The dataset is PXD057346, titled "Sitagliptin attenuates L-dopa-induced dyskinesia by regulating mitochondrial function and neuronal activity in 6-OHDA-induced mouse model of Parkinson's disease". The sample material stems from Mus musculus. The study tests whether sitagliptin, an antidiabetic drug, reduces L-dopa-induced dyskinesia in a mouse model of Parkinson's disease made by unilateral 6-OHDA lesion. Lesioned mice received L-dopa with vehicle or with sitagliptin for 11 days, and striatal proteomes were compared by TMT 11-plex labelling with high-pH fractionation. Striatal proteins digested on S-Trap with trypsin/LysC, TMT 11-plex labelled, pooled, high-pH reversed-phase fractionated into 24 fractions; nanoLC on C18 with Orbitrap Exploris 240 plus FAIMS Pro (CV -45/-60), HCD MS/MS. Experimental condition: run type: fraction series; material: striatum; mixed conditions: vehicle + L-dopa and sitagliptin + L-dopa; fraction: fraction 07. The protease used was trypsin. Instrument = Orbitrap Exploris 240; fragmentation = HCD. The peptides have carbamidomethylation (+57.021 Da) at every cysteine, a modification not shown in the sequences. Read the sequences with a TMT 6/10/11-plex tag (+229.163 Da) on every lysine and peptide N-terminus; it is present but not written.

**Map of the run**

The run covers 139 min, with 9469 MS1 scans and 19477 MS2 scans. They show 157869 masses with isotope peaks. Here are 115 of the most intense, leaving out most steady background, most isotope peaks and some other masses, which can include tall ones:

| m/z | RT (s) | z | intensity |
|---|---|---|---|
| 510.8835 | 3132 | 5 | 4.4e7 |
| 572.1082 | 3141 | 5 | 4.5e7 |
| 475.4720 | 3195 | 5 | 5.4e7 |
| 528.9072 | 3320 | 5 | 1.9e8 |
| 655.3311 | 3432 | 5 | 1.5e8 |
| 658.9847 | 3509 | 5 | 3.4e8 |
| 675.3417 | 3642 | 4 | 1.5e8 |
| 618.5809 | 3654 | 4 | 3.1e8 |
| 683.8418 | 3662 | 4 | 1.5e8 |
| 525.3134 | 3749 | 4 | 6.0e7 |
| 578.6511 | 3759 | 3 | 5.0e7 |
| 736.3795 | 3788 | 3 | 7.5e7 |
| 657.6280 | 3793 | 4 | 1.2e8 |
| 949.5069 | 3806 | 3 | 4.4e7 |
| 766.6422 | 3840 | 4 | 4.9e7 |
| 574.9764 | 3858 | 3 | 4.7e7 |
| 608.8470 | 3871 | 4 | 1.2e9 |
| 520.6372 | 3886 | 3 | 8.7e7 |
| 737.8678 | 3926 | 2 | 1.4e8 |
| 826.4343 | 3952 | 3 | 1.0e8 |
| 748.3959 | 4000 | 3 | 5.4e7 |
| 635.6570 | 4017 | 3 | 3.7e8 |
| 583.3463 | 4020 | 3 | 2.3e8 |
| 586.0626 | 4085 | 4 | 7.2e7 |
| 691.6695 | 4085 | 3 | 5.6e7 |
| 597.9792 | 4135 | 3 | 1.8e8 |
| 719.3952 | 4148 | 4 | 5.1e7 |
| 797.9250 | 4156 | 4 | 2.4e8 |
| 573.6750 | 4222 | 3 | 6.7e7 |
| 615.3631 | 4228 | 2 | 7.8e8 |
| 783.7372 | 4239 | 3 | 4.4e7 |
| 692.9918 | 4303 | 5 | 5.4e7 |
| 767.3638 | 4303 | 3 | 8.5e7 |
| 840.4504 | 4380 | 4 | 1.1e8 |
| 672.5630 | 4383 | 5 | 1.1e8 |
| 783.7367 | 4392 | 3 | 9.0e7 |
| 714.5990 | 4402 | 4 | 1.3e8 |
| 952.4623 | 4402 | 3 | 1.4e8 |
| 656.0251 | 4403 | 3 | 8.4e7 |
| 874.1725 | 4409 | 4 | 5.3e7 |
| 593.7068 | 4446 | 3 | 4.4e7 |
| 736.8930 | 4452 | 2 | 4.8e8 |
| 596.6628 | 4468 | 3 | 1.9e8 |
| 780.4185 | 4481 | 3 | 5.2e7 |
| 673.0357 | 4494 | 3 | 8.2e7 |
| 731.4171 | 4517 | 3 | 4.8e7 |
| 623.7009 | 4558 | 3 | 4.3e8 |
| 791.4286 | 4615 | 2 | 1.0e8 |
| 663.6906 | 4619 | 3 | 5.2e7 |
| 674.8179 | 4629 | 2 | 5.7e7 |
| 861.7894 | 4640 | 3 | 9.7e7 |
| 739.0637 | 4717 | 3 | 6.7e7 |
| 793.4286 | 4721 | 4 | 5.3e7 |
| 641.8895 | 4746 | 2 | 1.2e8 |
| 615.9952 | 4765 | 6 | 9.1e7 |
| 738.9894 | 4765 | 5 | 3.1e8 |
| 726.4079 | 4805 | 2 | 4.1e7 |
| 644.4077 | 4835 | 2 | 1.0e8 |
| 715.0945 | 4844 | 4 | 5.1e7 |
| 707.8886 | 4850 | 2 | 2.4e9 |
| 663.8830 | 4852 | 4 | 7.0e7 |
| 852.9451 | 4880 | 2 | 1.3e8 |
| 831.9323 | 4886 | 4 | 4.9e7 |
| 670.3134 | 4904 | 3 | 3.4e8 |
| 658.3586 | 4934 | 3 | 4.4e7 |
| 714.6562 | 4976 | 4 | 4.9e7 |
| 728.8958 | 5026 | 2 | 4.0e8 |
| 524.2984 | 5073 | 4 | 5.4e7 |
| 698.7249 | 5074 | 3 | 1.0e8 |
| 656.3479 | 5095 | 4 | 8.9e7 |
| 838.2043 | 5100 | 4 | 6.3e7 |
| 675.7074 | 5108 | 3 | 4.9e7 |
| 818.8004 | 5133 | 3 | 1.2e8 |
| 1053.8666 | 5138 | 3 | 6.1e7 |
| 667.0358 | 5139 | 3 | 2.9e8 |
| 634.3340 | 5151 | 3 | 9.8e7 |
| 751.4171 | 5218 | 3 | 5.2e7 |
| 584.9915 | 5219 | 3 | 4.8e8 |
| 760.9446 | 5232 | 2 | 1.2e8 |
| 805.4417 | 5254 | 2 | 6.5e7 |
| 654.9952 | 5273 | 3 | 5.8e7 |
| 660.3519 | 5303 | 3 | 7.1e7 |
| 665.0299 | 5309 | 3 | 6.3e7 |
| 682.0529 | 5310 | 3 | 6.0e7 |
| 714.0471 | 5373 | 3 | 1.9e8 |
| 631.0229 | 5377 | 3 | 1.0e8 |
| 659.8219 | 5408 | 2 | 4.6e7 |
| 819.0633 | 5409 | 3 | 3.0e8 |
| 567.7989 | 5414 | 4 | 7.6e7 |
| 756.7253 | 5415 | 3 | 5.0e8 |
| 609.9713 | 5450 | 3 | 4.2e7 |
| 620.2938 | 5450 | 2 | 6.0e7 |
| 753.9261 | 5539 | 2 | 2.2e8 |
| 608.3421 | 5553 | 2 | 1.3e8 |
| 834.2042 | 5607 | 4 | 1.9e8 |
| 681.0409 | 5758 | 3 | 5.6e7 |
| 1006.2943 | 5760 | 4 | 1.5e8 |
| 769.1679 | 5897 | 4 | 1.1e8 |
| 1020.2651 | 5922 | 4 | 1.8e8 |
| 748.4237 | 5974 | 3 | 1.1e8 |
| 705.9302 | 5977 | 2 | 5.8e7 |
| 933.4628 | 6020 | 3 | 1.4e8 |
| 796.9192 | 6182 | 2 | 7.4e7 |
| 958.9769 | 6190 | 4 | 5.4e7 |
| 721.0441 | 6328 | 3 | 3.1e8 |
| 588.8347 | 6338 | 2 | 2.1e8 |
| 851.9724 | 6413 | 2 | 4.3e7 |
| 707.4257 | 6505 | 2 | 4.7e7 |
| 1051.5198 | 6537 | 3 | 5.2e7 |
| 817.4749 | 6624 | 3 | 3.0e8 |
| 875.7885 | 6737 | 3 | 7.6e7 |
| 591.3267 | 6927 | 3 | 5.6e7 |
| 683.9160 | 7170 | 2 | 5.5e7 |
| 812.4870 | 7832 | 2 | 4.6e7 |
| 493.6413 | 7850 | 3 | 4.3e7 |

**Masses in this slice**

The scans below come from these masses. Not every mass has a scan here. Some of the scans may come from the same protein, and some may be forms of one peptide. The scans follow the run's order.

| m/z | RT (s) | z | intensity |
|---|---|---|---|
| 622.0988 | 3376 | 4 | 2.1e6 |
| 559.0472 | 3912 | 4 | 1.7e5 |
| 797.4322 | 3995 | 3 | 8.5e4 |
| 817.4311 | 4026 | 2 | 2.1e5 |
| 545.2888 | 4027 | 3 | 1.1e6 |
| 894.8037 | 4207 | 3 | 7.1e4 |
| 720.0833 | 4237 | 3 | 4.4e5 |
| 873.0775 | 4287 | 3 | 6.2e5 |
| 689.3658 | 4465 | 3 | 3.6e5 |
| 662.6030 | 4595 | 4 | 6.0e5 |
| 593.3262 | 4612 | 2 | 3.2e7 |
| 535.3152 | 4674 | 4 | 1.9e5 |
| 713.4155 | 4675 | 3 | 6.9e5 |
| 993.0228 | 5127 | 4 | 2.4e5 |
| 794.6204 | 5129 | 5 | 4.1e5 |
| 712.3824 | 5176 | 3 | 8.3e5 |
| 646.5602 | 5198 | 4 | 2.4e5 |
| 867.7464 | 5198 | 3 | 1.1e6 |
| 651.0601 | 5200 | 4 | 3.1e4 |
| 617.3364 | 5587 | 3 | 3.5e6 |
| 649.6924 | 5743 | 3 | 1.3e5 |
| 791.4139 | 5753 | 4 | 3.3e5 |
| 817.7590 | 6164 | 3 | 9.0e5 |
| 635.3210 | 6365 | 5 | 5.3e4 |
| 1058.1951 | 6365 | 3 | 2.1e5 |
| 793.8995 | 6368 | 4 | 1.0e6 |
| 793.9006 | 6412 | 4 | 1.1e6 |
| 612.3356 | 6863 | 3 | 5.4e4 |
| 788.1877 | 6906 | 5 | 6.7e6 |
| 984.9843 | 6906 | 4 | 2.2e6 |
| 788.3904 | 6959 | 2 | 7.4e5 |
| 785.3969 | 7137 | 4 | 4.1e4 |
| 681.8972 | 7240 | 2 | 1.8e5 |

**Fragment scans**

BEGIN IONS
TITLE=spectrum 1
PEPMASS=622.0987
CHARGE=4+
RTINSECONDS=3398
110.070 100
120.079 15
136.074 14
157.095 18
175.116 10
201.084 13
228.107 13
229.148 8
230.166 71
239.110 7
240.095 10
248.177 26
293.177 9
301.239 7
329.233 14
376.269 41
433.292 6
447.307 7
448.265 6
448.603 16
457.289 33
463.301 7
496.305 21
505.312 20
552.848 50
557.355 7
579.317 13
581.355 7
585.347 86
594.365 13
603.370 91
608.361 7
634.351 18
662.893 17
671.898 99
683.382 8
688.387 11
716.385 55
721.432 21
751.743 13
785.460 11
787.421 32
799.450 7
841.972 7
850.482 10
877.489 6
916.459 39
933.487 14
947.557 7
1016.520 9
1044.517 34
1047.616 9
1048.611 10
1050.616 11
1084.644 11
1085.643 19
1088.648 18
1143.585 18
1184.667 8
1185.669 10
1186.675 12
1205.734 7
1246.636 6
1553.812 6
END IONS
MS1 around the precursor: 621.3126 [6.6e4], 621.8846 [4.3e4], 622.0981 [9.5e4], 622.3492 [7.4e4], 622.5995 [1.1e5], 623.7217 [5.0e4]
Match: VQQMAEQVHTLKEEK
Conf.: 99%
Not ruled out: n/a
Identified fragments: y1 (376.27) | y2 (505.31) | y3 (634.35) | y4++ (496.31) | y5++ (552.85) | y6 (1205.73) | y6++ (603.37) | y7++ (671.90) | y7+++ (448.27) | y8++ (721.43) | y9++ (785.46) | b1 (329.23) | b2 (457.29) | b3 (585.35) | b4 (716.39) | b5 (787.42) | b6 (916.46) | b7 (1044.52) | b8 (1143.59) | y6-H2O++ (594.37) | y7-H2O++ (662.89) | a1 (301.24) | a3 (557.36) | a4 (688.39) | a7 (1016.52) | int. AE (201.08) | int. HT (239.11) | imm(H) (110.07) | whole tag (230.17)

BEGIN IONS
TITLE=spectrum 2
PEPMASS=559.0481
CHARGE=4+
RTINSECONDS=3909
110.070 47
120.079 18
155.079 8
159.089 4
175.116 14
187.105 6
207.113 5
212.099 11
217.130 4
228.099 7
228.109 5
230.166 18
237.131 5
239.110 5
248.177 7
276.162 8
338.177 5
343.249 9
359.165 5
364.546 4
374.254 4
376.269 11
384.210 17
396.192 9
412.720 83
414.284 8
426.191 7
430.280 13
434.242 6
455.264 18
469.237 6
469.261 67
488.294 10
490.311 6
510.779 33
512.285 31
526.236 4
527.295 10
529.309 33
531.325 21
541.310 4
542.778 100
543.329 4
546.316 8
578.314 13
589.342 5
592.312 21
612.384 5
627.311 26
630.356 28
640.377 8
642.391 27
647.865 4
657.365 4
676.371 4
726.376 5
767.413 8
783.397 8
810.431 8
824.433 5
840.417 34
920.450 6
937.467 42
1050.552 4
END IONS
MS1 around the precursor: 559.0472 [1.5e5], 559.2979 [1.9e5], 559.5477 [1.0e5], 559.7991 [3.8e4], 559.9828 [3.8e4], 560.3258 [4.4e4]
Match: TIDAHGLM[+15.9949]VLPGGVDVHTR
Conf.: 98%
Not ruled out: n/a
Identified fragments: y1 (175.12) | y2 (276.16) | y3++ (207.11) | y4 (512.29) | y5 (627.31) | y6 (726.38) | y7 (783.40) | y8 (840.42) | y9 (937.47) | y9++ (469.24) | y10 (1050.55) | b4 (630.36) | b5 (767.41) | b5++ (384.21) | b6 (824.43) | b6++ (412.72) | b7++ (469.26) | b8++ (542.78) | b9++ (592.31) | y3-NH3 (396.19) | y9-NH3 (920.45) | b3-H2O (541.31) | a3 (531.33) | int. PG (155.08) | int. PGG (212.10) | int. VH (237.13) | int. HT (239.11) | int. VHT (338.18) | int. PGGVD (426.19) | imm(H) (110.07) | whole tag (230.17)

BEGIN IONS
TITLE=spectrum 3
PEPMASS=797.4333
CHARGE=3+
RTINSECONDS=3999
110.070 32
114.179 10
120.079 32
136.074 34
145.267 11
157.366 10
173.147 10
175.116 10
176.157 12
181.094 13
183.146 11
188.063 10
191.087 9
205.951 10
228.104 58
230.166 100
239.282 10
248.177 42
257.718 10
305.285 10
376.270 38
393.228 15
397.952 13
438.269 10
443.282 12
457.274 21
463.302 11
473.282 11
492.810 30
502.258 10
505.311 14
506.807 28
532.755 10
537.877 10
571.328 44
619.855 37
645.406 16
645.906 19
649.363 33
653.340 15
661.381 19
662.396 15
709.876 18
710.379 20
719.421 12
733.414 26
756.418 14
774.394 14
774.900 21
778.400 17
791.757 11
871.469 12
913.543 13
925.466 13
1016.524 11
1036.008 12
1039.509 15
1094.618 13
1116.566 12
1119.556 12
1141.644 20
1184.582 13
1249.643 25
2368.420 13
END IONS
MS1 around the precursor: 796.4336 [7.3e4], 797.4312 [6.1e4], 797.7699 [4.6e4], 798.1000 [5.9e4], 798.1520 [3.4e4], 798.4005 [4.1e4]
Match: none found

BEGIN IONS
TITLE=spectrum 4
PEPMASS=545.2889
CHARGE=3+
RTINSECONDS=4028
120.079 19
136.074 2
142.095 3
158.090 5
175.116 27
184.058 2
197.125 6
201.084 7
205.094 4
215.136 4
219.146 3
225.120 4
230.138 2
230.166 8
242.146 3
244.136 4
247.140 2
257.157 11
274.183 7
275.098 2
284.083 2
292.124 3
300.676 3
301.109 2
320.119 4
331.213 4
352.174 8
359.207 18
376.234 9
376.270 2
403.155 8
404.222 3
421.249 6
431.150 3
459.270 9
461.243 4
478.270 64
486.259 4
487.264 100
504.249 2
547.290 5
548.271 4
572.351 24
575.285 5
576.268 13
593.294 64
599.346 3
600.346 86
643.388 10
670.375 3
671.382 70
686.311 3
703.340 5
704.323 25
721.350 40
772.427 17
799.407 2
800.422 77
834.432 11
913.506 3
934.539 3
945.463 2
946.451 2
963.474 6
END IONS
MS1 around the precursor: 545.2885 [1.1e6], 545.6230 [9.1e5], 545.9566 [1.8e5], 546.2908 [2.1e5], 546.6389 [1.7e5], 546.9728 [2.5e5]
Match: EQLAELQN[+0.9840]GFVR
Conf.: 99%
Not ruled out: n/a
Identified fragments: y1 (175.12) | y2 (274.18) | y3 (421.25) | y4 (478.27) | y5 (593.29) | y6 (721.35) | y7 (834.43) | y8 (963.47) | b1 (359.21) | b2 (487.26) | b3 (600.35) | b4 (671.38) | b5 (800.42) | b6 (913.51) | y1-NH3 (158.09) | y2-NH3 (257.16) | y3-NH3 (404.22) | y4-NH3 (461.24) | y5-NH3 (576.27) | y6-NH3 (704.32) | y8-H2O (945.46) | y8-NH3 (946.45) | a1 (331.21) | a2 (459.27) | a3 (572.35) | a4 (643.39) | a5 (772.43) | int. AE (201.08) | int. GF (205.09) | int. FV-CO (219.15) | int. QL (242.15) | int. FV (247.14) | int. QN[+0.9840]G (301.11) | int. N[+0.9840]GF (320.12) | imm(F) (120.08) | whole tag (230.17)

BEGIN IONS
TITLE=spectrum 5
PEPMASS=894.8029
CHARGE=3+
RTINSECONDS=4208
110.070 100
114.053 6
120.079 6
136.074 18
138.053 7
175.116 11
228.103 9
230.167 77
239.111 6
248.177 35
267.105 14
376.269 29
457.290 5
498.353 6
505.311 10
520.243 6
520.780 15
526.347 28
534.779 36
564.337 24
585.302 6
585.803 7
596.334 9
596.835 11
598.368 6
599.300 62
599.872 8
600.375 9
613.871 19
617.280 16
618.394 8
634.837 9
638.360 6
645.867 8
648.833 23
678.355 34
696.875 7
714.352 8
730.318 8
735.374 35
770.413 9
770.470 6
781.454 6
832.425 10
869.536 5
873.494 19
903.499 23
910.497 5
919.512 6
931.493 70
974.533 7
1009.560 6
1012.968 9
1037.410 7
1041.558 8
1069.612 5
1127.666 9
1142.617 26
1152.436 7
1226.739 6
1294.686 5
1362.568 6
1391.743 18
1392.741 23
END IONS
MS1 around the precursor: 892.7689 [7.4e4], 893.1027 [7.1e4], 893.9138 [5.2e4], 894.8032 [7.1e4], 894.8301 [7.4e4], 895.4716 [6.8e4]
Match: GLYDGPVHEVMLPAKPGSGTQA
Conf.: 99%
Not ruled out: n/a
Identified fragments: y7 (617.28) | y8 (974.53) | y10 (1142.62) | b4 (678.36) | b5 (735.37) | b6 (832.43) | b7 (931.49) | b8++ (534.78) | b9++ (599.30) | b10++ (648.83) | b11++ (714.35) | a7 (903.50) | int. HE-CO (239.11) | int. HE (267.11) | int. PAK (526.35) | imm(H) (110.07) | imm(Y) (136.07) | whole tag (230.17)

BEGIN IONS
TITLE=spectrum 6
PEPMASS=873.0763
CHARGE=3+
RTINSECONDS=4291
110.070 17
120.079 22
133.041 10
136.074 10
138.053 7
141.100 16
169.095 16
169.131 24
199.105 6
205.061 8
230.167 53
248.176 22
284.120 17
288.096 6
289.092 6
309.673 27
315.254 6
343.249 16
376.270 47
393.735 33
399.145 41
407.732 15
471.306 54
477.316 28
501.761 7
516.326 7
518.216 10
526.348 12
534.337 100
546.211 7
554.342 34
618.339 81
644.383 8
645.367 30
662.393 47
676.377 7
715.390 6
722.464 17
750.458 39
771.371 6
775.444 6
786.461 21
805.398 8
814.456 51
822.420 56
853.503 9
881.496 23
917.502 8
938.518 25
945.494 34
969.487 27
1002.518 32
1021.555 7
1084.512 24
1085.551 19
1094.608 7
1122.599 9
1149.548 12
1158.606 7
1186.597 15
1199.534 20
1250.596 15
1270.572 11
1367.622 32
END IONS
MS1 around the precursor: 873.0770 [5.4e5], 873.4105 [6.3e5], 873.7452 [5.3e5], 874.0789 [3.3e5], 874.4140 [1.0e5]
Match: LQM[+15.9949]PVMGM[+15.9949]TPADDFCQGTK
Conf.: 99%
Not ruled out: n/a
Identified fragments: y1 (376.27) | y2 (477.32) | y3 (534.34) | y4 (662.39) | y5 (822.42) | y6 (969.49) | y7 (1084.51) | y8 (1199.53) | y9 (1270.57) | y10 (1367.62) | b1 (343.25) | b2 (471.31) | b3 (618.34) | b4 (715.39) | b5 (814.46) | b6 (945.49) | b7 (1002.52) | b8 (1149.55) | b9 (1250.60) | y3-H2O (516.33) | y4-H2O (644.38) | y4-NH3 (645.37) | y5-NH3 (805.40) | b3-CH4SO (554.34) | b5-CH4SO (750.46) | b6-CH4SO (881.50) | b7-CH4SO (938.52) | b8-CH4SO (1085.55) | b9-CH4SO (1186.60) | a1 (315.25) | a5 (786.46) | a6 (917.50) | int. PA-CO (141.10) | int. PA (169.10) | int. TP (199.11) | int. GM[+15.9949] (205.06) | int. PAD (284.12) | int. CQ (289.09) | int. PADD (399.15) | int. PADDF (546.21) | imm(F) (120.08) | imm(C(cam)) (133.04) | whole tag (230.17)

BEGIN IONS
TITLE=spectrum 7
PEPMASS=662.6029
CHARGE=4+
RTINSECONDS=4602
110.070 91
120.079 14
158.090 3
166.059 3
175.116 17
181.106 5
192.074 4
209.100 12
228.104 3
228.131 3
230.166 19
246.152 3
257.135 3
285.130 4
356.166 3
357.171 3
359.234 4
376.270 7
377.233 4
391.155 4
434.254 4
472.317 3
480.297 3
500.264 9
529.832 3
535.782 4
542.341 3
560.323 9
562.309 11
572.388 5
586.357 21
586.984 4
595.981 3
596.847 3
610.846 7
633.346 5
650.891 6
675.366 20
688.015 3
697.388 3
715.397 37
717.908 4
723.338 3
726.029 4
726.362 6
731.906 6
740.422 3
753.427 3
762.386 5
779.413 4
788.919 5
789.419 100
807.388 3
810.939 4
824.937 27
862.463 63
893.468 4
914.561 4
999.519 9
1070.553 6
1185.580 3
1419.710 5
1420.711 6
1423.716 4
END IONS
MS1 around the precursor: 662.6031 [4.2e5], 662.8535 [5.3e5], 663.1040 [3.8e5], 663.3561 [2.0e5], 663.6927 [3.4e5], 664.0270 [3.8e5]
Match: FGQAEKTELDAHFENLLAR
Conf.: 99%
Not ruled out: n/a
Identified fragments: y1 (175.12) | y2 (246.15) | y3 (359.23) | y4 (472.32) | y5 (586.36) | y6 (715.40) | y7 (862.46) | y8 (999.52) | y8++ (500.26) | y9 (1070.55) | y9++ (535.78) | y10 (1185.58) | b1 (377.23) | b2 (434.25) | b3 (562.31) | b4 (633.35) | b5 (762.39) | b6++ (560.32) | b7++ (610.85) | b8++ (675.37) | b9++ (731.91) | b10++ (789.42) | b11++ (824.94) | b12++ (893.47) | b12+++ (595.98) | b14+++ (688.02) | b15+++ (726.03) | y1-NH3 (158.09) | y6-H2O (697.39) | int. AH-CO (181.11) | int. AH (209.10) | int. NL (228.13) | int. HF-CO (257.14) | int. HF (285.13) | int. AHF (356.17) | int. ENL (357.17) | int. FEN (391.16) | imm(H) (110.07) | imm(F) (120.08) | whole tag (230.17) | b15+++ isotope (726.36)

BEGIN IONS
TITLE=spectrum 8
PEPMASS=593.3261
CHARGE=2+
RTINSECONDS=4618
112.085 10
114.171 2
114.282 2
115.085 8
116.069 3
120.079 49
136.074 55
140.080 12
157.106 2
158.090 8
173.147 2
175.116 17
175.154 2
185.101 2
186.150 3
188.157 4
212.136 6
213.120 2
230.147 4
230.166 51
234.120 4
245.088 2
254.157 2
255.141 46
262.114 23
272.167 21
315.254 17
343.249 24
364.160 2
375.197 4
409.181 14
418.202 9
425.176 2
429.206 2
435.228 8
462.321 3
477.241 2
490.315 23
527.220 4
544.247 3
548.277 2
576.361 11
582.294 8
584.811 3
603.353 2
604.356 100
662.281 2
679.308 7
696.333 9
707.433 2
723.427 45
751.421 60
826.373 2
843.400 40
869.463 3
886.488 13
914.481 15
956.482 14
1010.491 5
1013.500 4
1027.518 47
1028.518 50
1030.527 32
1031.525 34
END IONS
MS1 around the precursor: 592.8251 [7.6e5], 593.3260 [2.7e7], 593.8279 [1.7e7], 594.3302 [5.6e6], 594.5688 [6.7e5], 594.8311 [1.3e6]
Match: IFNFYPR
Conf.: 99%
Not ruled out: n/a
Identified fragments: y1 (175.12) | y2 (272.17) | y3 (435.23) | y4 (582.29) | y5 (696.33) | y6 (843.40) | b1 (343.25) | b2 (490.32) | b3 (604.36) | b4 (751.42) | b5 (914.48) | y1-H2O (157.11) | y1-NH3 (158.09) | y2-H2O (254.16) | y2-NH3 (255.14) | y3-NH3 (418.20) | y5-NH3 (679.31) | y6-NH3 (826.37) | a1 (315.25) | a2 (462.32) | a3 (576.36) | a4 (723.43) | a5 (886.49) | p-NH3++ (584.81) | int. FN-CO (234.12) | int. FN (262.11) | int. FNF (409.18) | int. NFY (425.18) | imm(R-NH3) (112.09) | imm(F) (120.08) | imm(Y) (136.07) | whole tag (230.17)

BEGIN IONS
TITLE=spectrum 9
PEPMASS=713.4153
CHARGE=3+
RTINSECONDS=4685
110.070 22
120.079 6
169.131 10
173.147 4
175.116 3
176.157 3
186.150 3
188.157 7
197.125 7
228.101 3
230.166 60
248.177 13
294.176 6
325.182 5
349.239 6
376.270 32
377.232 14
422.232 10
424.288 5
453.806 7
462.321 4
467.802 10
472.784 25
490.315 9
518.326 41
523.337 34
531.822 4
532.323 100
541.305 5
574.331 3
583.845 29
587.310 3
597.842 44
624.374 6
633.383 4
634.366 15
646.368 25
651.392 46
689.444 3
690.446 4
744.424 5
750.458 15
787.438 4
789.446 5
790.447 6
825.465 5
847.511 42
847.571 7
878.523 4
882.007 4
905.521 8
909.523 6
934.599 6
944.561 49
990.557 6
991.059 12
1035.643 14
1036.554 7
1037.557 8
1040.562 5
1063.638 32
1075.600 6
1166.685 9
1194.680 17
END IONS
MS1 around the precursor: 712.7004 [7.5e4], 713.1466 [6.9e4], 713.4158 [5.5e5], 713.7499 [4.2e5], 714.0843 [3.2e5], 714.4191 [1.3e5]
Match: FLKSEMPPVQFK
Conf.: 99%
Not ruled out: n/a
Identified fragments: y1 (376.27) | y2 (523.34) | y3 (651.39) | y4 (750.46) | y5 (847.51) | y6 (944.56) | y6++ (472.78) | y7 (1075.60) | b1 (377.23) | b2 (490.32) | b3 (847.57) | b3++ (424.29) | b4 (934.60) | b4++ (467.80) | b5 (1063.64) | b5++ (532.32) | b6 (1194.68) | b6++ (597.84) | b7++ (646.37) | b9++ (744.42) | y3-H2O (633.38) | y3-NH3 (634.37) | a1 (349.24) | a2 (462.32) | a5 (1035.64) | a6 (1166.69) | int. PV-CO (169.13) | int. PV (197.13) | int. PPV (294.18) | int. PVQ (325.18) | int. PPVQ (422.23) | int. KSE (574.33) | imm(F) (120.08) | whole tag (230.17)

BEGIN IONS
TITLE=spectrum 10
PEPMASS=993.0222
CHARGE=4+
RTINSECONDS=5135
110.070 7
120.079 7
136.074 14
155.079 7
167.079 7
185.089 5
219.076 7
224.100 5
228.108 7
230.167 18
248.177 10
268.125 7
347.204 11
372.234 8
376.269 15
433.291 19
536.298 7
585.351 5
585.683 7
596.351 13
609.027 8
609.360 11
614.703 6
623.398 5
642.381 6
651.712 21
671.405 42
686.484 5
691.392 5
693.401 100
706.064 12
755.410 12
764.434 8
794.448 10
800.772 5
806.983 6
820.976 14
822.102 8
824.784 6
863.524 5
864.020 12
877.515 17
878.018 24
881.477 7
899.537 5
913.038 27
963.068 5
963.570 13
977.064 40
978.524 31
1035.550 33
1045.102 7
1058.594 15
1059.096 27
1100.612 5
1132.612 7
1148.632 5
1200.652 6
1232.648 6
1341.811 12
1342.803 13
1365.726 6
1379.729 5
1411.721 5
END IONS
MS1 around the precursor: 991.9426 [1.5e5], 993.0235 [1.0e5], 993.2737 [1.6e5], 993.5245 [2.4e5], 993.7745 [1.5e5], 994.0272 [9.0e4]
Match: KVPSRVTN[+0.9840]GELLAQYM[+15.9949]AEAASELGPSTPYGK
Conf.: 95%
Not ruled out: n/a
Identified fragments: y1 (376.27) | y2 (433.29) | y3 (596.35) | y4 (693.40) | y4++ (347.20) | y5 (794.45) | y6 (881.48) | y7 (978.52) | y8 (1035.55) | y9 (1148.63) | b2 (686.48) | b8 (1341.81) | b8++ (671.41) | b10++ (764.43) | b11++ (820.98) | b12++ (877.52) | b12+++ (585.35) | b13++ (913.04) | b13+++ (609.03) | b14++ (977.06) | b14+++ (651.71) | b15++ (1058.59) | b15+++ (706.06) | int. GP (155.08) | int. PS-H2O (167.08) | int. PS (185.09) | int. M[+15.9949]A (219.08) | imm(Y) (136.07) | whole tag (230.17) | b12+++ isotope (585.68) | b13+++ isotope (609.36) | b12++ isotope (878.02) | b15++ isotope (1059.10) | b8 isotope (1342.80)

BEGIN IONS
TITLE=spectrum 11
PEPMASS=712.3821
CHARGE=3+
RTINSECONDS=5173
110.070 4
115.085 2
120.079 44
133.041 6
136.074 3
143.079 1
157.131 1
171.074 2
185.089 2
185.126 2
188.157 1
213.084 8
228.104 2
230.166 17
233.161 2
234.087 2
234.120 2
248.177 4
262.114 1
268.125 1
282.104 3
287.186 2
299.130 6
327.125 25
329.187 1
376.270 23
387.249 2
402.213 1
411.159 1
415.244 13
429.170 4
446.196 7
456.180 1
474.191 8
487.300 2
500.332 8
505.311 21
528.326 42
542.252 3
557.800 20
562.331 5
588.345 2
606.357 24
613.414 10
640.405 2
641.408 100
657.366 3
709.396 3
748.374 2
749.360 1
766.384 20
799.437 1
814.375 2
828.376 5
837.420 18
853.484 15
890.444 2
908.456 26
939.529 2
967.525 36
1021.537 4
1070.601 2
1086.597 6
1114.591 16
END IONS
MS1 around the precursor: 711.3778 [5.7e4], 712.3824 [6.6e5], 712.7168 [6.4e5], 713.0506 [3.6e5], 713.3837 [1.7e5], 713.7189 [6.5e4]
Match: GQLLPDNFIAACTEK
Conf.: 99%
Not ruled out: n/a
Identified fragments: y1 (376.27) | y2 (505.31) | y3 (606.36) | y4 (766.38) | y5 (837.42) | y6 (908.46) | y7 (1021.54) | b1 (287.19) | b2 (415.24) | b3 (528.33) | b4 (641.41) | b6 (853.48) | b7 (967.53) | b8 (1114.59) | y2-H2O (487.30) | y3-H2O (588.35) | y4-H2O (748.37) | y4-NH3 (749.36) | y6-H2O (890.44) | a2 (387.25) | a3 (500.33) | a4 (613.41) | a7 (939.53) | a8 (1086.60) | int. AA-CO (115.09) | int. AA (143.08) | int. IA-CO (157.13) | int. PD-CO (185.09) | int. IA (185.13) | int. PD (213.08) | int. NF-CO (234.12) | int. NF (262.11) | int. PDN (327.13) | int. PDNF (474.19) | imm(F) (120.08) | imm(C(cam)) (133.04) | whole tag (230.17)

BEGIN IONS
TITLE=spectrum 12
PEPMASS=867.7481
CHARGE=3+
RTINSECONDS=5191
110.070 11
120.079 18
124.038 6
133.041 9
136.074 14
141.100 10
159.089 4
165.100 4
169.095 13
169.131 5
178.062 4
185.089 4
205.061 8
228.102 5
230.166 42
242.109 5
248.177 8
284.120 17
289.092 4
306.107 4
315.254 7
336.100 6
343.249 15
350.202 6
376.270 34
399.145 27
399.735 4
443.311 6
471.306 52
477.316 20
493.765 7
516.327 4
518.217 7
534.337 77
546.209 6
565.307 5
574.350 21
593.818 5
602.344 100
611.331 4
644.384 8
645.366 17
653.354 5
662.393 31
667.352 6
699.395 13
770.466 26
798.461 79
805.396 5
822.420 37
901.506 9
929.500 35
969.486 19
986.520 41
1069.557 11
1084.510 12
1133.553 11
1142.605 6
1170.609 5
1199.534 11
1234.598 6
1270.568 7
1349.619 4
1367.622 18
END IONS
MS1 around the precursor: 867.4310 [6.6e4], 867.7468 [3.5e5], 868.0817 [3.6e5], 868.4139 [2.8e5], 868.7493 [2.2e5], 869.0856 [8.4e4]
Against scan 6, the neutral mass is about 15.98 Da lighter. Shared peaks include that scan's y3, y4, y5, y6, y7, y8, y9 and y10. Moved by the same mass: that scan's b3 to 602.34, b4 to 699.40, b5 to 798.46, b6 to 929.50, b7 to 986.52.
Match: LQMPVMGM[+15.9949]TPADDFCQGTK
Conf.: 99%
Not ruled out: n/a
Identified fragments: y1 (376.27) | y2 (477.32) | y3 (534.34) | y4 (662.39) | y5 (822.42) | y6 (969.49) | y7 (1084.51) | y8 (1199.53) | y9 (1270.57) | y10 (1367.62) | b1 (343.25) | b2 (471.31) | b3 (602.34) | b4 (699.40) | b5 (798.46) | b6 (929.50) | b7 (986.52) | b8 (1133.55) | b9 (1234.60) | y3-H2O (516.33) | y4-H2O (644.38) | y4-NH3 (645.37) | y5-NH3 (805.40) | y10-H2O (1349.62) | b8-CH4SO (1069.56) | b9-CH4SO (1170.61) | a1 (315.25) | a2 (443.31) | a3 (574.35) | a5 (770.47) | a6 (901.51) | int. PA-CO (141.10) | int. PA (169.10) | int. GM[+15.9949] (205.06) | int. PAD (284.12) | int. CQ (289.09) | int. GM[+15.9949]T (306.11) | int. MGM[+15.9949] (336.10) | int. PADD (399.15) | int. PADDF (546.21) | imm(F) (120.08) | imm(C(cam)) (133.04) | whole tag (230.17)

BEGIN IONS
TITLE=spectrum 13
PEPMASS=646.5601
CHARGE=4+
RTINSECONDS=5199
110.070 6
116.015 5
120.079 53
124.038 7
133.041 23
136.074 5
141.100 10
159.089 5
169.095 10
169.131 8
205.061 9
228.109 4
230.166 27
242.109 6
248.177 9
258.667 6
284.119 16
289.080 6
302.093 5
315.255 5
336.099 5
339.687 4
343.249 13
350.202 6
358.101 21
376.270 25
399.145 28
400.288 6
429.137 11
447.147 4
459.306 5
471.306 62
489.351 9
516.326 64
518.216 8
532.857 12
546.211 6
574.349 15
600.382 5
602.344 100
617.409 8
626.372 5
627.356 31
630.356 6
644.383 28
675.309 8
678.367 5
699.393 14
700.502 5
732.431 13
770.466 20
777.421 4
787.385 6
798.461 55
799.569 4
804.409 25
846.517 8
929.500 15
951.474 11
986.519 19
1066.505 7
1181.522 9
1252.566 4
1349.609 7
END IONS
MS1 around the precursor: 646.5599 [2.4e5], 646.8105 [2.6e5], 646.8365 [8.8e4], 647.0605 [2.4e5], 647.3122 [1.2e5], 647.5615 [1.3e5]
Relative to scan 12, this peptide measures about 18.01 Da lighter. Recurring here: scan 12's b1, b2, b3, b4, b5, b6, b7 and y1. Shifted by that mass: scan 12's y2 to 459.31, y3 to 516.33, y4 to 644.38, y5 to 804.41, y6 to 951.47.
Match: LQMPVMGM[+15.9949]TPADDFCQGT[-18.0106]K
Conf.: 90%
Not ruled out: n/a
Identified fragments: y1 (376.27) | y2 (459.31) | y3 (516.33) | y3++ (258.67) | y4 (644.38) | y5 (804.41) | y6 (951.47) | y7 (1066.51) | y8 (1181.52) | y9 (1252.57) | y10 (1349.61) | y10++ (675.31) | b1 (343.25) | b2 (471.31) | b3 (602.34) | b4 (699.39) | b5 (798.46) | b6 (929.50) | b7 (986.52) | y4-H2O (626.37) | y4-NH3 (627.36) | y5-NH3 (787.39) | a1 (315.26) | a3 (574.35) | a5 (770.47) | int. PA-CO (141.10) | int. PA (169.10) | int. GM[+15.9949] (205.06) | int. PAD (284.12) | int. ADD (302.09) | int. MGM[+15.9949] (336.10) | int. PADD (399.15) | int. PADDF (546.21) | imm(F) (120.08) | imm(C(cam)) (133.04) | whole tag (230.17)

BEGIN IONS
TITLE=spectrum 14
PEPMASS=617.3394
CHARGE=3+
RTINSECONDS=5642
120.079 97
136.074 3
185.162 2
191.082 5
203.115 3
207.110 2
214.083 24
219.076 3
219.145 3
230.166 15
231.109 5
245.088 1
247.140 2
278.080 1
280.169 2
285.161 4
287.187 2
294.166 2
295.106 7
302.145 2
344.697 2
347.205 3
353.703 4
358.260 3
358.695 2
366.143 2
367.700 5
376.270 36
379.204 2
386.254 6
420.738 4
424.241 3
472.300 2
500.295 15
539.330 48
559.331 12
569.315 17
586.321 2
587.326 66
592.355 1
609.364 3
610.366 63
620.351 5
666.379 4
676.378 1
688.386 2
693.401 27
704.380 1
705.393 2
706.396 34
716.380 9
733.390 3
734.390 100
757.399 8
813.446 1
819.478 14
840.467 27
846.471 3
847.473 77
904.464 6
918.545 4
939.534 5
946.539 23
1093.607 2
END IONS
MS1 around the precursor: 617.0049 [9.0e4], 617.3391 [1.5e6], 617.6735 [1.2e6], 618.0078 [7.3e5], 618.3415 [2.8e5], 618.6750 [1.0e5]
Match: GVNSFLVFM[+15.9949]AYK
Conf.: 99%
Not ruled out: n/a
Identified fragments: y1 (376.27) | y2 (539.33) | y3 (610.37) | y4 (757.40) | y4++ (379.20) | y5 (904.46) | b1 (287.19) | b2 (386.25) | b3 (500.30) | b4 (587.33) | b5 (734.39) | b6 (847.47) | b7 (946.54) | b8 (1093.61) | y3-H2O (592.36) | y4-CH4SO (693.40) | y4-CH4SO++ (347.21) | y5-CH4SO (840.47) | y6-CH4SO (939.53) | b4-H2O (569.32) | b5-H2O (716.38) | a2 (358.26) | a3 (472.30) | a4 (559.33) | a5 (706.40) | a6 (819.48) | a7 (918.55) | int. M[+15.9949]A-CO (191.08) | int. M[+15.9949]A (219.08) | int. VF-CO (219.15) | int. VF (247.14) | int. FM[+15.9949] (295.11) | int. FM[+15.9949]A (366.14) | imm(F) (120.08) | imm(Y) (136.07) | whole tag (230.17)

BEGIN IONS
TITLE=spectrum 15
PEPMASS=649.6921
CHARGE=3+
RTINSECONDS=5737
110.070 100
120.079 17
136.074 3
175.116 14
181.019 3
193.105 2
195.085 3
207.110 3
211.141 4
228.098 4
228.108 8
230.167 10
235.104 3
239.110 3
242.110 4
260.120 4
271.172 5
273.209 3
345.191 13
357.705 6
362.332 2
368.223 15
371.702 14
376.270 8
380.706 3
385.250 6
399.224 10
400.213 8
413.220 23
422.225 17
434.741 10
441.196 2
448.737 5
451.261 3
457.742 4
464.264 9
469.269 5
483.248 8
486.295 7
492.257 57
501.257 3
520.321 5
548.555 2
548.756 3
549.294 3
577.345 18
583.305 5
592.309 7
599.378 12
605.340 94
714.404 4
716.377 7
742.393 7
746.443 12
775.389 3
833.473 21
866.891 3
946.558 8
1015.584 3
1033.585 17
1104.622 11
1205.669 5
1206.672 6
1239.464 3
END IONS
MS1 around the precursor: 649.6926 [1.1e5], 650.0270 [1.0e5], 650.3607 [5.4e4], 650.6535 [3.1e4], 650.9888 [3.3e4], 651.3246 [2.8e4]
Match: DFIHTASLSFLTPLR
Conf.: 99%
Not ruled out: n/a
Identified fragments: y1 (175.12) | y3 (385.25) | y4 (486.30) | y5 (599.38) | y6 (746.44) | y7 (833.47) | y8 (946.56) | y9 (1033.59) | y10 (1104.62) | y11 (1205.67) | b1 (345.19) | b2 (492.26) | b3 (605.34) | b4 (742.39) | b4++ (371.70) | b5++ (422.23) | b6++ (457.74) | b7++ (501.26) | y2-NH3 (271.17) | y3-NH3 (368.22) | y4-NH3 (469.27) | y9-H2O (1015.58) | b5-H2O++ (413.22) | b6-H2O++ (448.74) | b9-H2O++ (592.31) | a2 (464.26) | a3 (577.35) | a4 (714.40) | int. SF-CO (207.11) | int. PL (211.14) | int. SF (235.10) | int. HT (239.11) | int. TAS-H2O (242.11) | int. TAS (260.12) | imm(H) (110.07) | imm(F) (120.08) | whole tag (230.17) | y11 isotope (1206.67)

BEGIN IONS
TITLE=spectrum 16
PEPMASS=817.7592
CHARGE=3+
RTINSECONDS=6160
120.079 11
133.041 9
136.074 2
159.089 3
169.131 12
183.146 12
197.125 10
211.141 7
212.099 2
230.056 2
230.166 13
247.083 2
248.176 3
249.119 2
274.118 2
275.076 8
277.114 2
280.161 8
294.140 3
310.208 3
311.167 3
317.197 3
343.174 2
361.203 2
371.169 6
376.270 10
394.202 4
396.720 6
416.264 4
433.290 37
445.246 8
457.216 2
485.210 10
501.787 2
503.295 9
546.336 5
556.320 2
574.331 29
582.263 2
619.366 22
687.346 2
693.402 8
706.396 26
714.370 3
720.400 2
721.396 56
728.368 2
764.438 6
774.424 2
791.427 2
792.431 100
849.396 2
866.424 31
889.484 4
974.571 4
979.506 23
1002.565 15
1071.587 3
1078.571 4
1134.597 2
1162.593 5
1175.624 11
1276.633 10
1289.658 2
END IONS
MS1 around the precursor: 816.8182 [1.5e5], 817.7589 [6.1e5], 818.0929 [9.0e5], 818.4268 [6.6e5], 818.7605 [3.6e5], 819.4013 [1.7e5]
Match: SVSAFAPICNPVLCSWGK
Conf.: 99%
Not ruled out: n/a
Identified fragments: y1 (376.27) | y2 (433.29) | y3 (619.37) | y4 (706.40) | y5 (866.42) | y6 (979.51) | y7 (1078.57) | y8 (1175.62) | y9 (1289.66) | b1 (317.20) | b2 (416.26) | b3 (503.30) | b4 (574.33) | b5 (721.40) | b6 (792.43) | b7 (889.48) | b8 (1002.57) | b9 (1162.59) | b10 (1276.63) | y5-NH3 (849.40) | b4-H2O (556.32) | b6-H2O (774.42) | a4 (546.34) | a5 (693.40) | a6 (764.44) | a8 (974.57) | a9 (1134.60) | int. PV-CO (169.13) | int. PI-CO (183.15) | int. PV (197.13) | int. PI (211.14) | int. NP (212.10) | int. CN-CO (247.08) | int. IC (274.12) | int. CN (275.08) | int. PVL (310.21) | int. NPV (311.17) | int. PIC (371.17) | int. PICN (485.21) | int. PICNP (582.26) | imm(F) (120.08) | imm(C(cam)) (133.04) | imm(W) (159.09) | whole tag (230.17)

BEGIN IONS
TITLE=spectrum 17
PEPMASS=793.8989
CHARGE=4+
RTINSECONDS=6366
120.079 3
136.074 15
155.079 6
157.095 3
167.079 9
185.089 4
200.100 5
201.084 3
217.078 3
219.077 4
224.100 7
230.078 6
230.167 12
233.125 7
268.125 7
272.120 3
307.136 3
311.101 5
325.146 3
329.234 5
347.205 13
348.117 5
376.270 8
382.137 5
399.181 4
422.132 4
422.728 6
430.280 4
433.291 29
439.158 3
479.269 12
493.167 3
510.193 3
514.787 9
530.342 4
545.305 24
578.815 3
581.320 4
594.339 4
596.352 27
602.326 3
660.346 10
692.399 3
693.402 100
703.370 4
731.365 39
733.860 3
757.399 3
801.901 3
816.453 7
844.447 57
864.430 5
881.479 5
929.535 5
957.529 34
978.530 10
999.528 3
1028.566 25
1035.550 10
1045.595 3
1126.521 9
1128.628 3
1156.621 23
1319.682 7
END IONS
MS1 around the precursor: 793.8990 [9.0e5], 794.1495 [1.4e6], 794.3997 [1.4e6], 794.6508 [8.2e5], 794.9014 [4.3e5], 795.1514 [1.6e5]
Compared with scan 10, this peptide measures about 796.49 Da lighter. Shared peaks include scan 10's y1, y2, y3, y4, y4++, y6, y7 and y8. Shifted by that mass: that scan's b8 to 545.31 (b3 here).
Match: VTN[+0.9840]GELLAQYM[+15.9949]AEAASELGPSTPYGK
Conf.: 99%
Not ruled out: n/a
Identified fragments: y1 (376.27) | y2 (433.29) | y3 (596.35) | y4 (693.40) | y4++ (347.21) | y6 (881.48) | y7 (978.53) | y8 (1035.55) | b1 (329.23) | b2 (430.28) | b3 (545.31) | b4 (602.33) | b5 (731.37) | b6 (844.45) | b7 (957.53) | b8 (1028.57) | b9 (1156.62) | b10 (1319.68) | a5 (703.37) | a6 (816.45) | a7 (929.54) | a9 (1128.63) | int. GP (155.08) | int. PS-CO (157.10) | int. PS-H2O (167.08) | int. PS (185.09) | int. AQ (200.10) | int. AE (201.08) | int. TN[+0.9840] (217.08) | int. M[+15.9949]A (219.08) | int. AEA (272.12) | int. YM[+15.9949] (311.10) | int. M[+15.9949]AE (348.12) | int. YM[+15.9949]A (382.14) | int. QYM[+15.9949] (439.16) | int. AQYM[+15.9949] (510.19) | imm(Y) (136.07) | whole tag (230.17)

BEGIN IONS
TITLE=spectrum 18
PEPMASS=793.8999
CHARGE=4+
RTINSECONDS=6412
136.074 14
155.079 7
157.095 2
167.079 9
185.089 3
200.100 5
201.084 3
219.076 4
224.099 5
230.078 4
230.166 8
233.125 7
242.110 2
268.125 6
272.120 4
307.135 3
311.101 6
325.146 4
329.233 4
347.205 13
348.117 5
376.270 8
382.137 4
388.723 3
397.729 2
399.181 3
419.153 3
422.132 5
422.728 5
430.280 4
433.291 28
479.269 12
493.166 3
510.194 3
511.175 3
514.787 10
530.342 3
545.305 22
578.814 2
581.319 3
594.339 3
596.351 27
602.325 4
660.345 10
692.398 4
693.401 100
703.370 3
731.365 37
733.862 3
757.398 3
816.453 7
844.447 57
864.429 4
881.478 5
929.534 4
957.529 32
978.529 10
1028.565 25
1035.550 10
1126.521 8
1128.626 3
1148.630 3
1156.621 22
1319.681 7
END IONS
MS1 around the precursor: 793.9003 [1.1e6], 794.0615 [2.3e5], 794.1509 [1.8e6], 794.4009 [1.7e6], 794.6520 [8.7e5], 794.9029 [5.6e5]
The same precursor as scan 17. Recurring here: scan 17's y1, y2, y3, y4, y4++, y6, y7 and y8.
Match: VTN[+0.9840]GELLAQYM[+15.9949]AEAASELGPSTPYGK
Conf.: 99%
Not ruled out: n/a
Identified fragments: y1 (376.27) | y2 (433.29) | y3 (596.35) | y4 (693.40) | y4++ (347.21) | y5++ (397.73) | y6 (881.48) | y7 (978.53) | y8 (1035.55) | y9 (1148.63) | b1 (329.23) | b2 (430.28) | b3 (545.31) | b4 (602.33) | b5 (731.37) | b6 (844.45) | b7 (957.53) | b8 (1028.57) | b9 (1156.62) | b10 (1319.68) | y5-H2O++ (388.72) | a5 (703.37) | a6 (816.45) | a7 (929.53) | a9 (1128.63) | int. GP (155.08) | int. PS-CO (157.10) | int. PS-H2O (167.08) | int. PS (185.09) | int. AQ (200.10) | int. AE (201.08) | int. M[+15.9949]A (219.08) | int. GPS-H2O (224.10) | int. GPS (242.11) | int. AEA (272.12) | int. YM[+15.9949] (311.10) | int. M[+15.9949]AE (348.12) | int. YM[+15.9949]A (382.14) | int. M[+15.9949]AEA (419.15) | int. AQYM[+15.9949] (510.19) | int. YM[+15.9949]AE (511.18) | imm(Y) (136.07) | whole tag (230.17)

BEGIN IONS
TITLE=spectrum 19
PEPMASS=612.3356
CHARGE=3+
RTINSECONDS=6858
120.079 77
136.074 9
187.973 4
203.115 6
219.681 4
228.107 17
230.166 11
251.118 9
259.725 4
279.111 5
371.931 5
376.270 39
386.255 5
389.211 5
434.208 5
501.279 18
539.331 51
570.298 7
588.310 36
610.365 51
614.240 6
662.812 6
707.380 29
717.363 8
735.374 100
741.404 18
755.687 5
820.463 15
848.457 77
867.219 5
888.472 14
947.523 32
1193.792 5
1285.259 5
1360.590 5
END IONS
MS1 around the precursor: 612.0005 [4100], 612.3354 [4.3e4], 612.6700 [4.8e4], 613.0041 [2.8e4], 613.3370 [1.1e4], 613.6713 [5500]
Relative to scan 14, this peptide measures about 15.01 Da lighter. Recurring here: scan 14's b2, y1, y2 and y3.
Match: GVN[+0.9840]SFLVFMAYK
Conf.: 99%
Not ruled out: n/a
Identified fragments: y1 (376.27) | y2 (539.33) | y3 (610.37) | y4 (741.40) | y5 (888.47) | b2 (386.26) | b3 (501.28) | b4 (588.31) | b5 (735.37) | b6 (848.46) | b7 (947.52) | b4-H2O (570.30) | b5-H2O (717.36) | a5 (707.38) | a6 (820.46) | int. FM-CO (251.12) | int. FM (279.11) | imm(F) (120.08) | imm(Y) (136.07) | whole tag (230.17)

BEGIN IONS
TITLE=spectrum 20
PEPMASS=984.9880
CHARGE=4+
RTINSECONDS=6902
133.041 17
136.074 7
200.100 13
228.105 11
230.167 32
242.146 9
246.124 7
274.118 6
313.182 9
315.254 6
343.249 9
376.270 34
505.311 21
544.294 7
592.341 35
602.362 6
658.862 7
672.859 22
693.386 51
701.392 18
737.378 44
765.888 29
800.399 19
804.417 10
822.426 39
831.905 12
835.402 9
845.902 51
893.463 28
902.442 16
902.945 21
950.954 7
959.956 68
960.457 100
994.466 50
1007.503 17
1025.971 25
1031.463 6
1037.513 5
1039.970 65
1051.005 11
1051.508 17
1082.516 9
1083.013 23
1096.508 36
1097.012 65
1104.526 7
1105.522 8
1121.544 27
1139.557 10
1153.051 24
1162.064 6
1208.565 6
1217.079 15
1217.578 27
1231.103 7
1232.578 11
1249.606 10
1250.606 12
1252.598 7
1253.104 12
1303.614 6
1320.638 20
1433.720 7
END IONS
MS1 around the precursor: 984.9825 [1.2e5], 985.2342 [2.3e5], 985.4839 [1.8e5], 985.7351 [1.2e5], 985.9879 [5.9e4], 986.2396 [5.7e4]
Match: ITAADRTEGSLEGCLDCLLQALAQNNAETSEK
Conf.: 99%
Not ruled out: n/a
Identified fragments: y1 (376.27) | y2 (505.31) | y3 (592.34) | y4 (693.39) | y5 (822.43) | y6 (893.46) | y7 (1007.50) | y8 (1121.54) | y9 (1249.61) | y10 (1320.64) | y11 (1433.72) | b1 (343.25) | b5 (701.39) | b8++ (544.29) | b11++ (672.86) | b12++ (737.38) | b13++ (765.89) | b14++ (845.90) | b15++ (902.44) | b16++ (959.96) | b17++ (1039.97) | b18++ (1096.51) | b19++ (1153.05) | b20++ (1217.08) | b21++ (1252.60) | y5-H2O (804.42) | y8-NH3 (1104.53) | y9-NH3 (1232.58) | y10-NH3 (1303.61) | b16-H2O++ (950.95) | b17-NH3++ (1031.46) | b20-NH3++ (1208.57) | a1 (315.25) | int. QA (200.10) | int. LQ (242.15) | int. CL-CO (246.12) | int. CL (274.12) | int. LQA (313.18) | imm(C(cam)) (133.04) | whole tag (230.17) | b15++ isotope (902.95) | b16++ isotope (960.46) | b18++ isotope (1097.01) | y8-NH3 isotope (1105.52) | b20++ isotope (1217.58) | y9 isotope (1250.61) | b21++ isotope (1253.10)

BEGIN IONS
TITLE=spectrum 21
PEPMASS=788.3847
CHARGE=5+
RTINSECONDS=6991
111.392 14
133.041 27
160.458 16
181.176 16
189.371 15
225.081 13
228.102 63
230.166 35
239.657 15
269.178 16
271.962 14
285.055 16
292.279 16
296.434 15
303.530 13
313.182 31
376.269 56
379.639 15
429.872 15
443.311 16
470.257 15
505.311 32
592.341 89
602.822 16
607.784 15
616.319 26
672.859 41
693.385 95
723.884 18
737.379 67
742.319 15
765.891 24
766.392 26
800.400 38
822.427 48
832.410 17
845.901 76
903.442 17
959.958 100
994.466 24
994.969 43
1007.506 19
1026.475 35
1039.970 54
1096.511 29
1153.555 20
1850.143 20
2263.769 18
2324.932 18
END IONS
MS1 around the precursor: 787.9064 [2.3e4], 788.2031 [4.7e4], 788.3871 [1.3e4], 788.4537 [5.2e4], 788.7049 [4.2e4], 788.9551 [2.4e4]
Against scan 20, this peptide measures about 0.96 Da heavier. The peaks in common include scan 20's b17++, b18++, y1, y2, y3, y4, y5 and y7.
Match: ITAADRTEGSLEGCLDCLLQALAQN[+0.9840]NAETSEK
Conf.: 65%
Not ruled out: ITAADRTEGSLEGCLDCLLQ[+0.9840]ALAQNNAETSEK (10%); ITAADRTEGSLEGCLDCLLQALAQ[+0.9840]NNAETSEK (10%); ITAADRTEGSLEGCLDCLLQALAQNNAETSEK as its M+1 isotope (5%)
Identified fragments for the leading candidate: y1 (376.27) | y2 (505.31) | y3 (592.34) | y4 (693.39) | y5 (822.43) | y7 (1007.51) | b10++ (616.32) | b11++ (672.86) | b12++ (737.38) | b13++ (765.89) | b14++ (845.90) | b16++ (959.96) | b17++ (1039.97) | b18++ (1096.51) | int. LQA (313.18) | imm(C(cam)) (133.04) | whole tag (230.17) | b13++ isotope (766.39)

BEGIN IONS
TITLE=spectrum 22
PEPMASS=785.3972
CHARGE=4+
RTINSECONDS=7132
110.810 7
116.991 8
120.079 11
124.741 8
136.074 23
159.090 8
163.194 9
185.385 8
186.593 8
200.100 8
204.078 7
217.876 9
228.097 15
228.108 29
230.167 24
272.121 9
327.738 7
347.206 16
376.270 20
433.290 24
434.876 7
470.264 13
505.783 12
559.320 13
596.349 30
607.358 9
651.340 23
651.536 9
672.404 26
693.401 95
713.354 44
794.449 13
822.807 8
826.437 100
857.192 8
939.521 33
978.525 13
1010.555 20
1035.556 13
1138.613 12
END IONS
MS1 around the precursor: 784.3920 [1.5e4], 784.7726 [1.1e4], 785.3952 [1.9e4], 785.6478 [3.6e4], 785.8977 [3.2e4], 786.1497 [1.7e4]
Match: VTN[-17.0265]GELLAQYMAEAASELGPSTPYGK
Conf.: 35%
Not ruled out: none of these (65%)
Identified fragments: y1 (376.27) | y2 (433.29) | y3 (596.35) | y4 (693.40) | y4++ (347.21) | y5 (794.45) | y7 (978.53) | y8 (1035.56) | b5 (713.35) | b6 (826.44) | b7 (939.52) | b8 (1010.56) | b9 (1138.61) | int. AQ (200.10) | int. AEA (272.12) | imm(Y) (136.07) | whole tag (230.17)

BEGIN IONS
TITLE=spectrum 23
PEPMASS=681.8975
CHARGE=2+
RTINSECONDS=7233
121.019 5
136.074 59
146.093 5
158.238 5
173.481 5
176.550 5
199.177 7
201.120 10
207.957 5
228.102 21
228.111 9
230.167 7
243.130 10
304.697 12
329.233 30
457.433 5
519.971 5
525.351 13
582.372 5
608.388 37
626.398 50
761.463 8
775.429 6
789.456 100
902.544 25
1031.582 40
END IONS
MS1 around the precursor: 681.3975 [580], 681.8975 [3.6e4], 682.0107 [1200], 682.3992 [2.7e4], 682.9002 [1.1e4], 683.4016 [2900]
Match: VPVTYLELLS
Conf.: 99%
Not ruled out: n/a
Identified fragments: b1 (329.23) | b3 (525.35) | b4 (626.40) | b5 (789.46) | b6 (902.54) | b7 (1031.58) | y2-H2O (201.12) | b4-H2O (608.39) | a5 (761.46) | int. LE (243.13) | imm(Y) (136.07) | whole tag (230.17)

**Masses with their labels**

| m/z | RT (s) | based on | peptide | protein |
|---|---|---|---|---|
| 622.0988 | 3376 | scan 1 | VQQMAEQVHTLKEEK | Golga2 |
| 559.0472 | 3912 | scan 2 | TIDAHGLM[+15.9949]VLPGGVDVHTR | Dpysl4 |
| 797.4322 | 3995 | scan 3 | unassigned | - |
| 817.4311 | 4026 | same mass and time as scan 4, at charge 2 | EQLAELQN[+0.9840]GFVR | Golga2 |
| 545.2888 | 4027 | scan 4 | EQLAELQN[+0.9840]GFVR | Golga2 |
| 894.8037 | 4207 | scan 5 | GLYDGPVHEVMLPAKPGSGTQA | Dpysl4 |
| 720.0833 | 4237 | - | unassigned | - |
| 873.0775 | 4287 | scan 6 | LQM[+15.9949]PVMGM[+15.9949]TPADDFCQGTK | Dpysl4 |
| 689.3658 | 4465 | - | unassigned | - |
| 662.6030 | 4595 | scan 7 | FGQAEKTELDAHFENLLAR | Sh3glb2 |
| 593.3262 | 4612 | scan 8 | IFNFYPR | Dpysl4 |
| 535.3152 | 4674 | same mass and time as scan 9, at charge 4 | FLKSEMPPVQFK | Rap1gds1 |
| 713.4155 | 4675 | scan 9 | FLKSEMPPVQFK | Rap1gds1 |
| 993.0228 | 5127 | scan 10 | KVPSRVTN[+0.9840]GELLAQYM[+15.9949]AEAASELGPSTPYGK | Sh3glb2 |
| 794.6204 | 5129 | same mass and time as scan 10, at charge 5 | KVPSRVTN[+0.9840]GELLAQYM[+15.9949]AEAASELGPSTPYGK | Sh3glb2 |
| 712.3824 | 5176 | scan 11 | GQLLPDNFIAACTEK | Esd |
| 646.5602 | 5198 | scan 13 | LQMPVMGM[+15.9949]TPADDFCQGT[-18.0106]K | Dpysl4 |
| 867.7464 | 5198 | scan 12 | LQMPVMGM[+15.9949]TPADDFCQGTK | Dpysl4 |
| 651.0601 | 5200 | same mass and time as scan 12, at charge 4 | LQMPVMGM[+15.9949]TPADDFCQGTK | Dpysl4 |
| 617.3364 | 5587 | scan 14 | GVNSFLVFM[+15.9949]AYK | Dpysl4 |
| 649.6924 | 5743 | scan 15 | DFIHTASLSFLTPLR | Sh3glb2 |
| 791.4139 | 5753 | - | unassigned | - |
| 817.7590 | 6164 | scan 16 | SVSAFAPICNPVLCSWGK | Esd |
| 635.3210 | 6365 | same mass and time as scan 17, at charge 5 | VTN[+0.9840]GELLAQYM[+15.9949]AEAASELGPSTPYGK | Sh3glb2 |
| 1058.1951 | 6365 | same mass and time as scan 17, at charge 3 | VTN[+0.9840]GELLAQYM[+15.9949]AEAASELGPSTPYGK | Sh3glb2 |
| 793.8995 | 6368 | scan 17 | VTN[+0.9840]GELLAQYM[+15.9949]AEAASELGPSTPYGK | Sh3glb2 |
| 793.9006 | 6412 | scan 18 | VTN[+0.9840]GELLAQYM[+15.9949]AEAASELGPSTPYGK | Sh3glb2 |
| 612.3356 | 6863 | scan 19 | GVN[+0.9840]SFLVFMAYK | Dpysl4 |
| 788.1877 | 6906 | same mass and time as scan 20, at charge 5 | ITAADRTEGSLEGCLDCLLQALAQNNAETSEK | Rap1gds1 |
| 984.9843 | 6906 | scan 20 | ITAADRTEGSLEGCLDCLLQALAQNNAETSEK | Rap1gds1 |
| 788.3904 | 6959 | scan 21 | ITAADRTEGSLEGCLDCLLQALAQN[+0.9840]NAETSEK (uncertain) | Rap1gds1 |
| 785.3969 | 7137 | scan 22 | VTN[-17.0265]GELLAQYMAEAASELGPSTPYGK (only a guess) | Sh3glb2, if the peptide is right |
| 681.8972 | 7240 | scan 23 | VPVTYLELLS | Sh3glb2 |

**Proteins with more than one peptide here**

- Scans 1 and 4: 2 peptides of Golgin subfamily A member 2 (Golga2, Q921M4). These scans cover residues 411-425 and 547-558 of its 999 residues.
- Scans 2, 5, 6, 8, 12, 13, 14 and 19: 5 peptides of Dihydropyrimidinase-related protein 4 (Dpysl4, O35098). These scans cover residues 57-94, 160-171, 391-397 and 497-518 of its 572 residues.
- Scans 7, 10, 15, 17, 18 and 23: 5 peptides of Endophilin-B2 (Sh3glb2, Q8R3V5). These scans cover residues 27-45, 83-113, 131-145 and 391-400 of its 400 residues. Scan 22 may belong here too.
- Scans 9, 20 and 21: 2 peptides of Rap1 GTPase-GDP dissociation stimulator 1 (Rap1gds1, E9Q912). These scans cover residues 13-44 and 410-421 of its 607 residues.
- Scans 11 and 16: 2 peptides of S-formylglutathione hydrolase (Esd, Q9R0P3). These scans cover residues 168-185 and 232-246 of its 282 residues.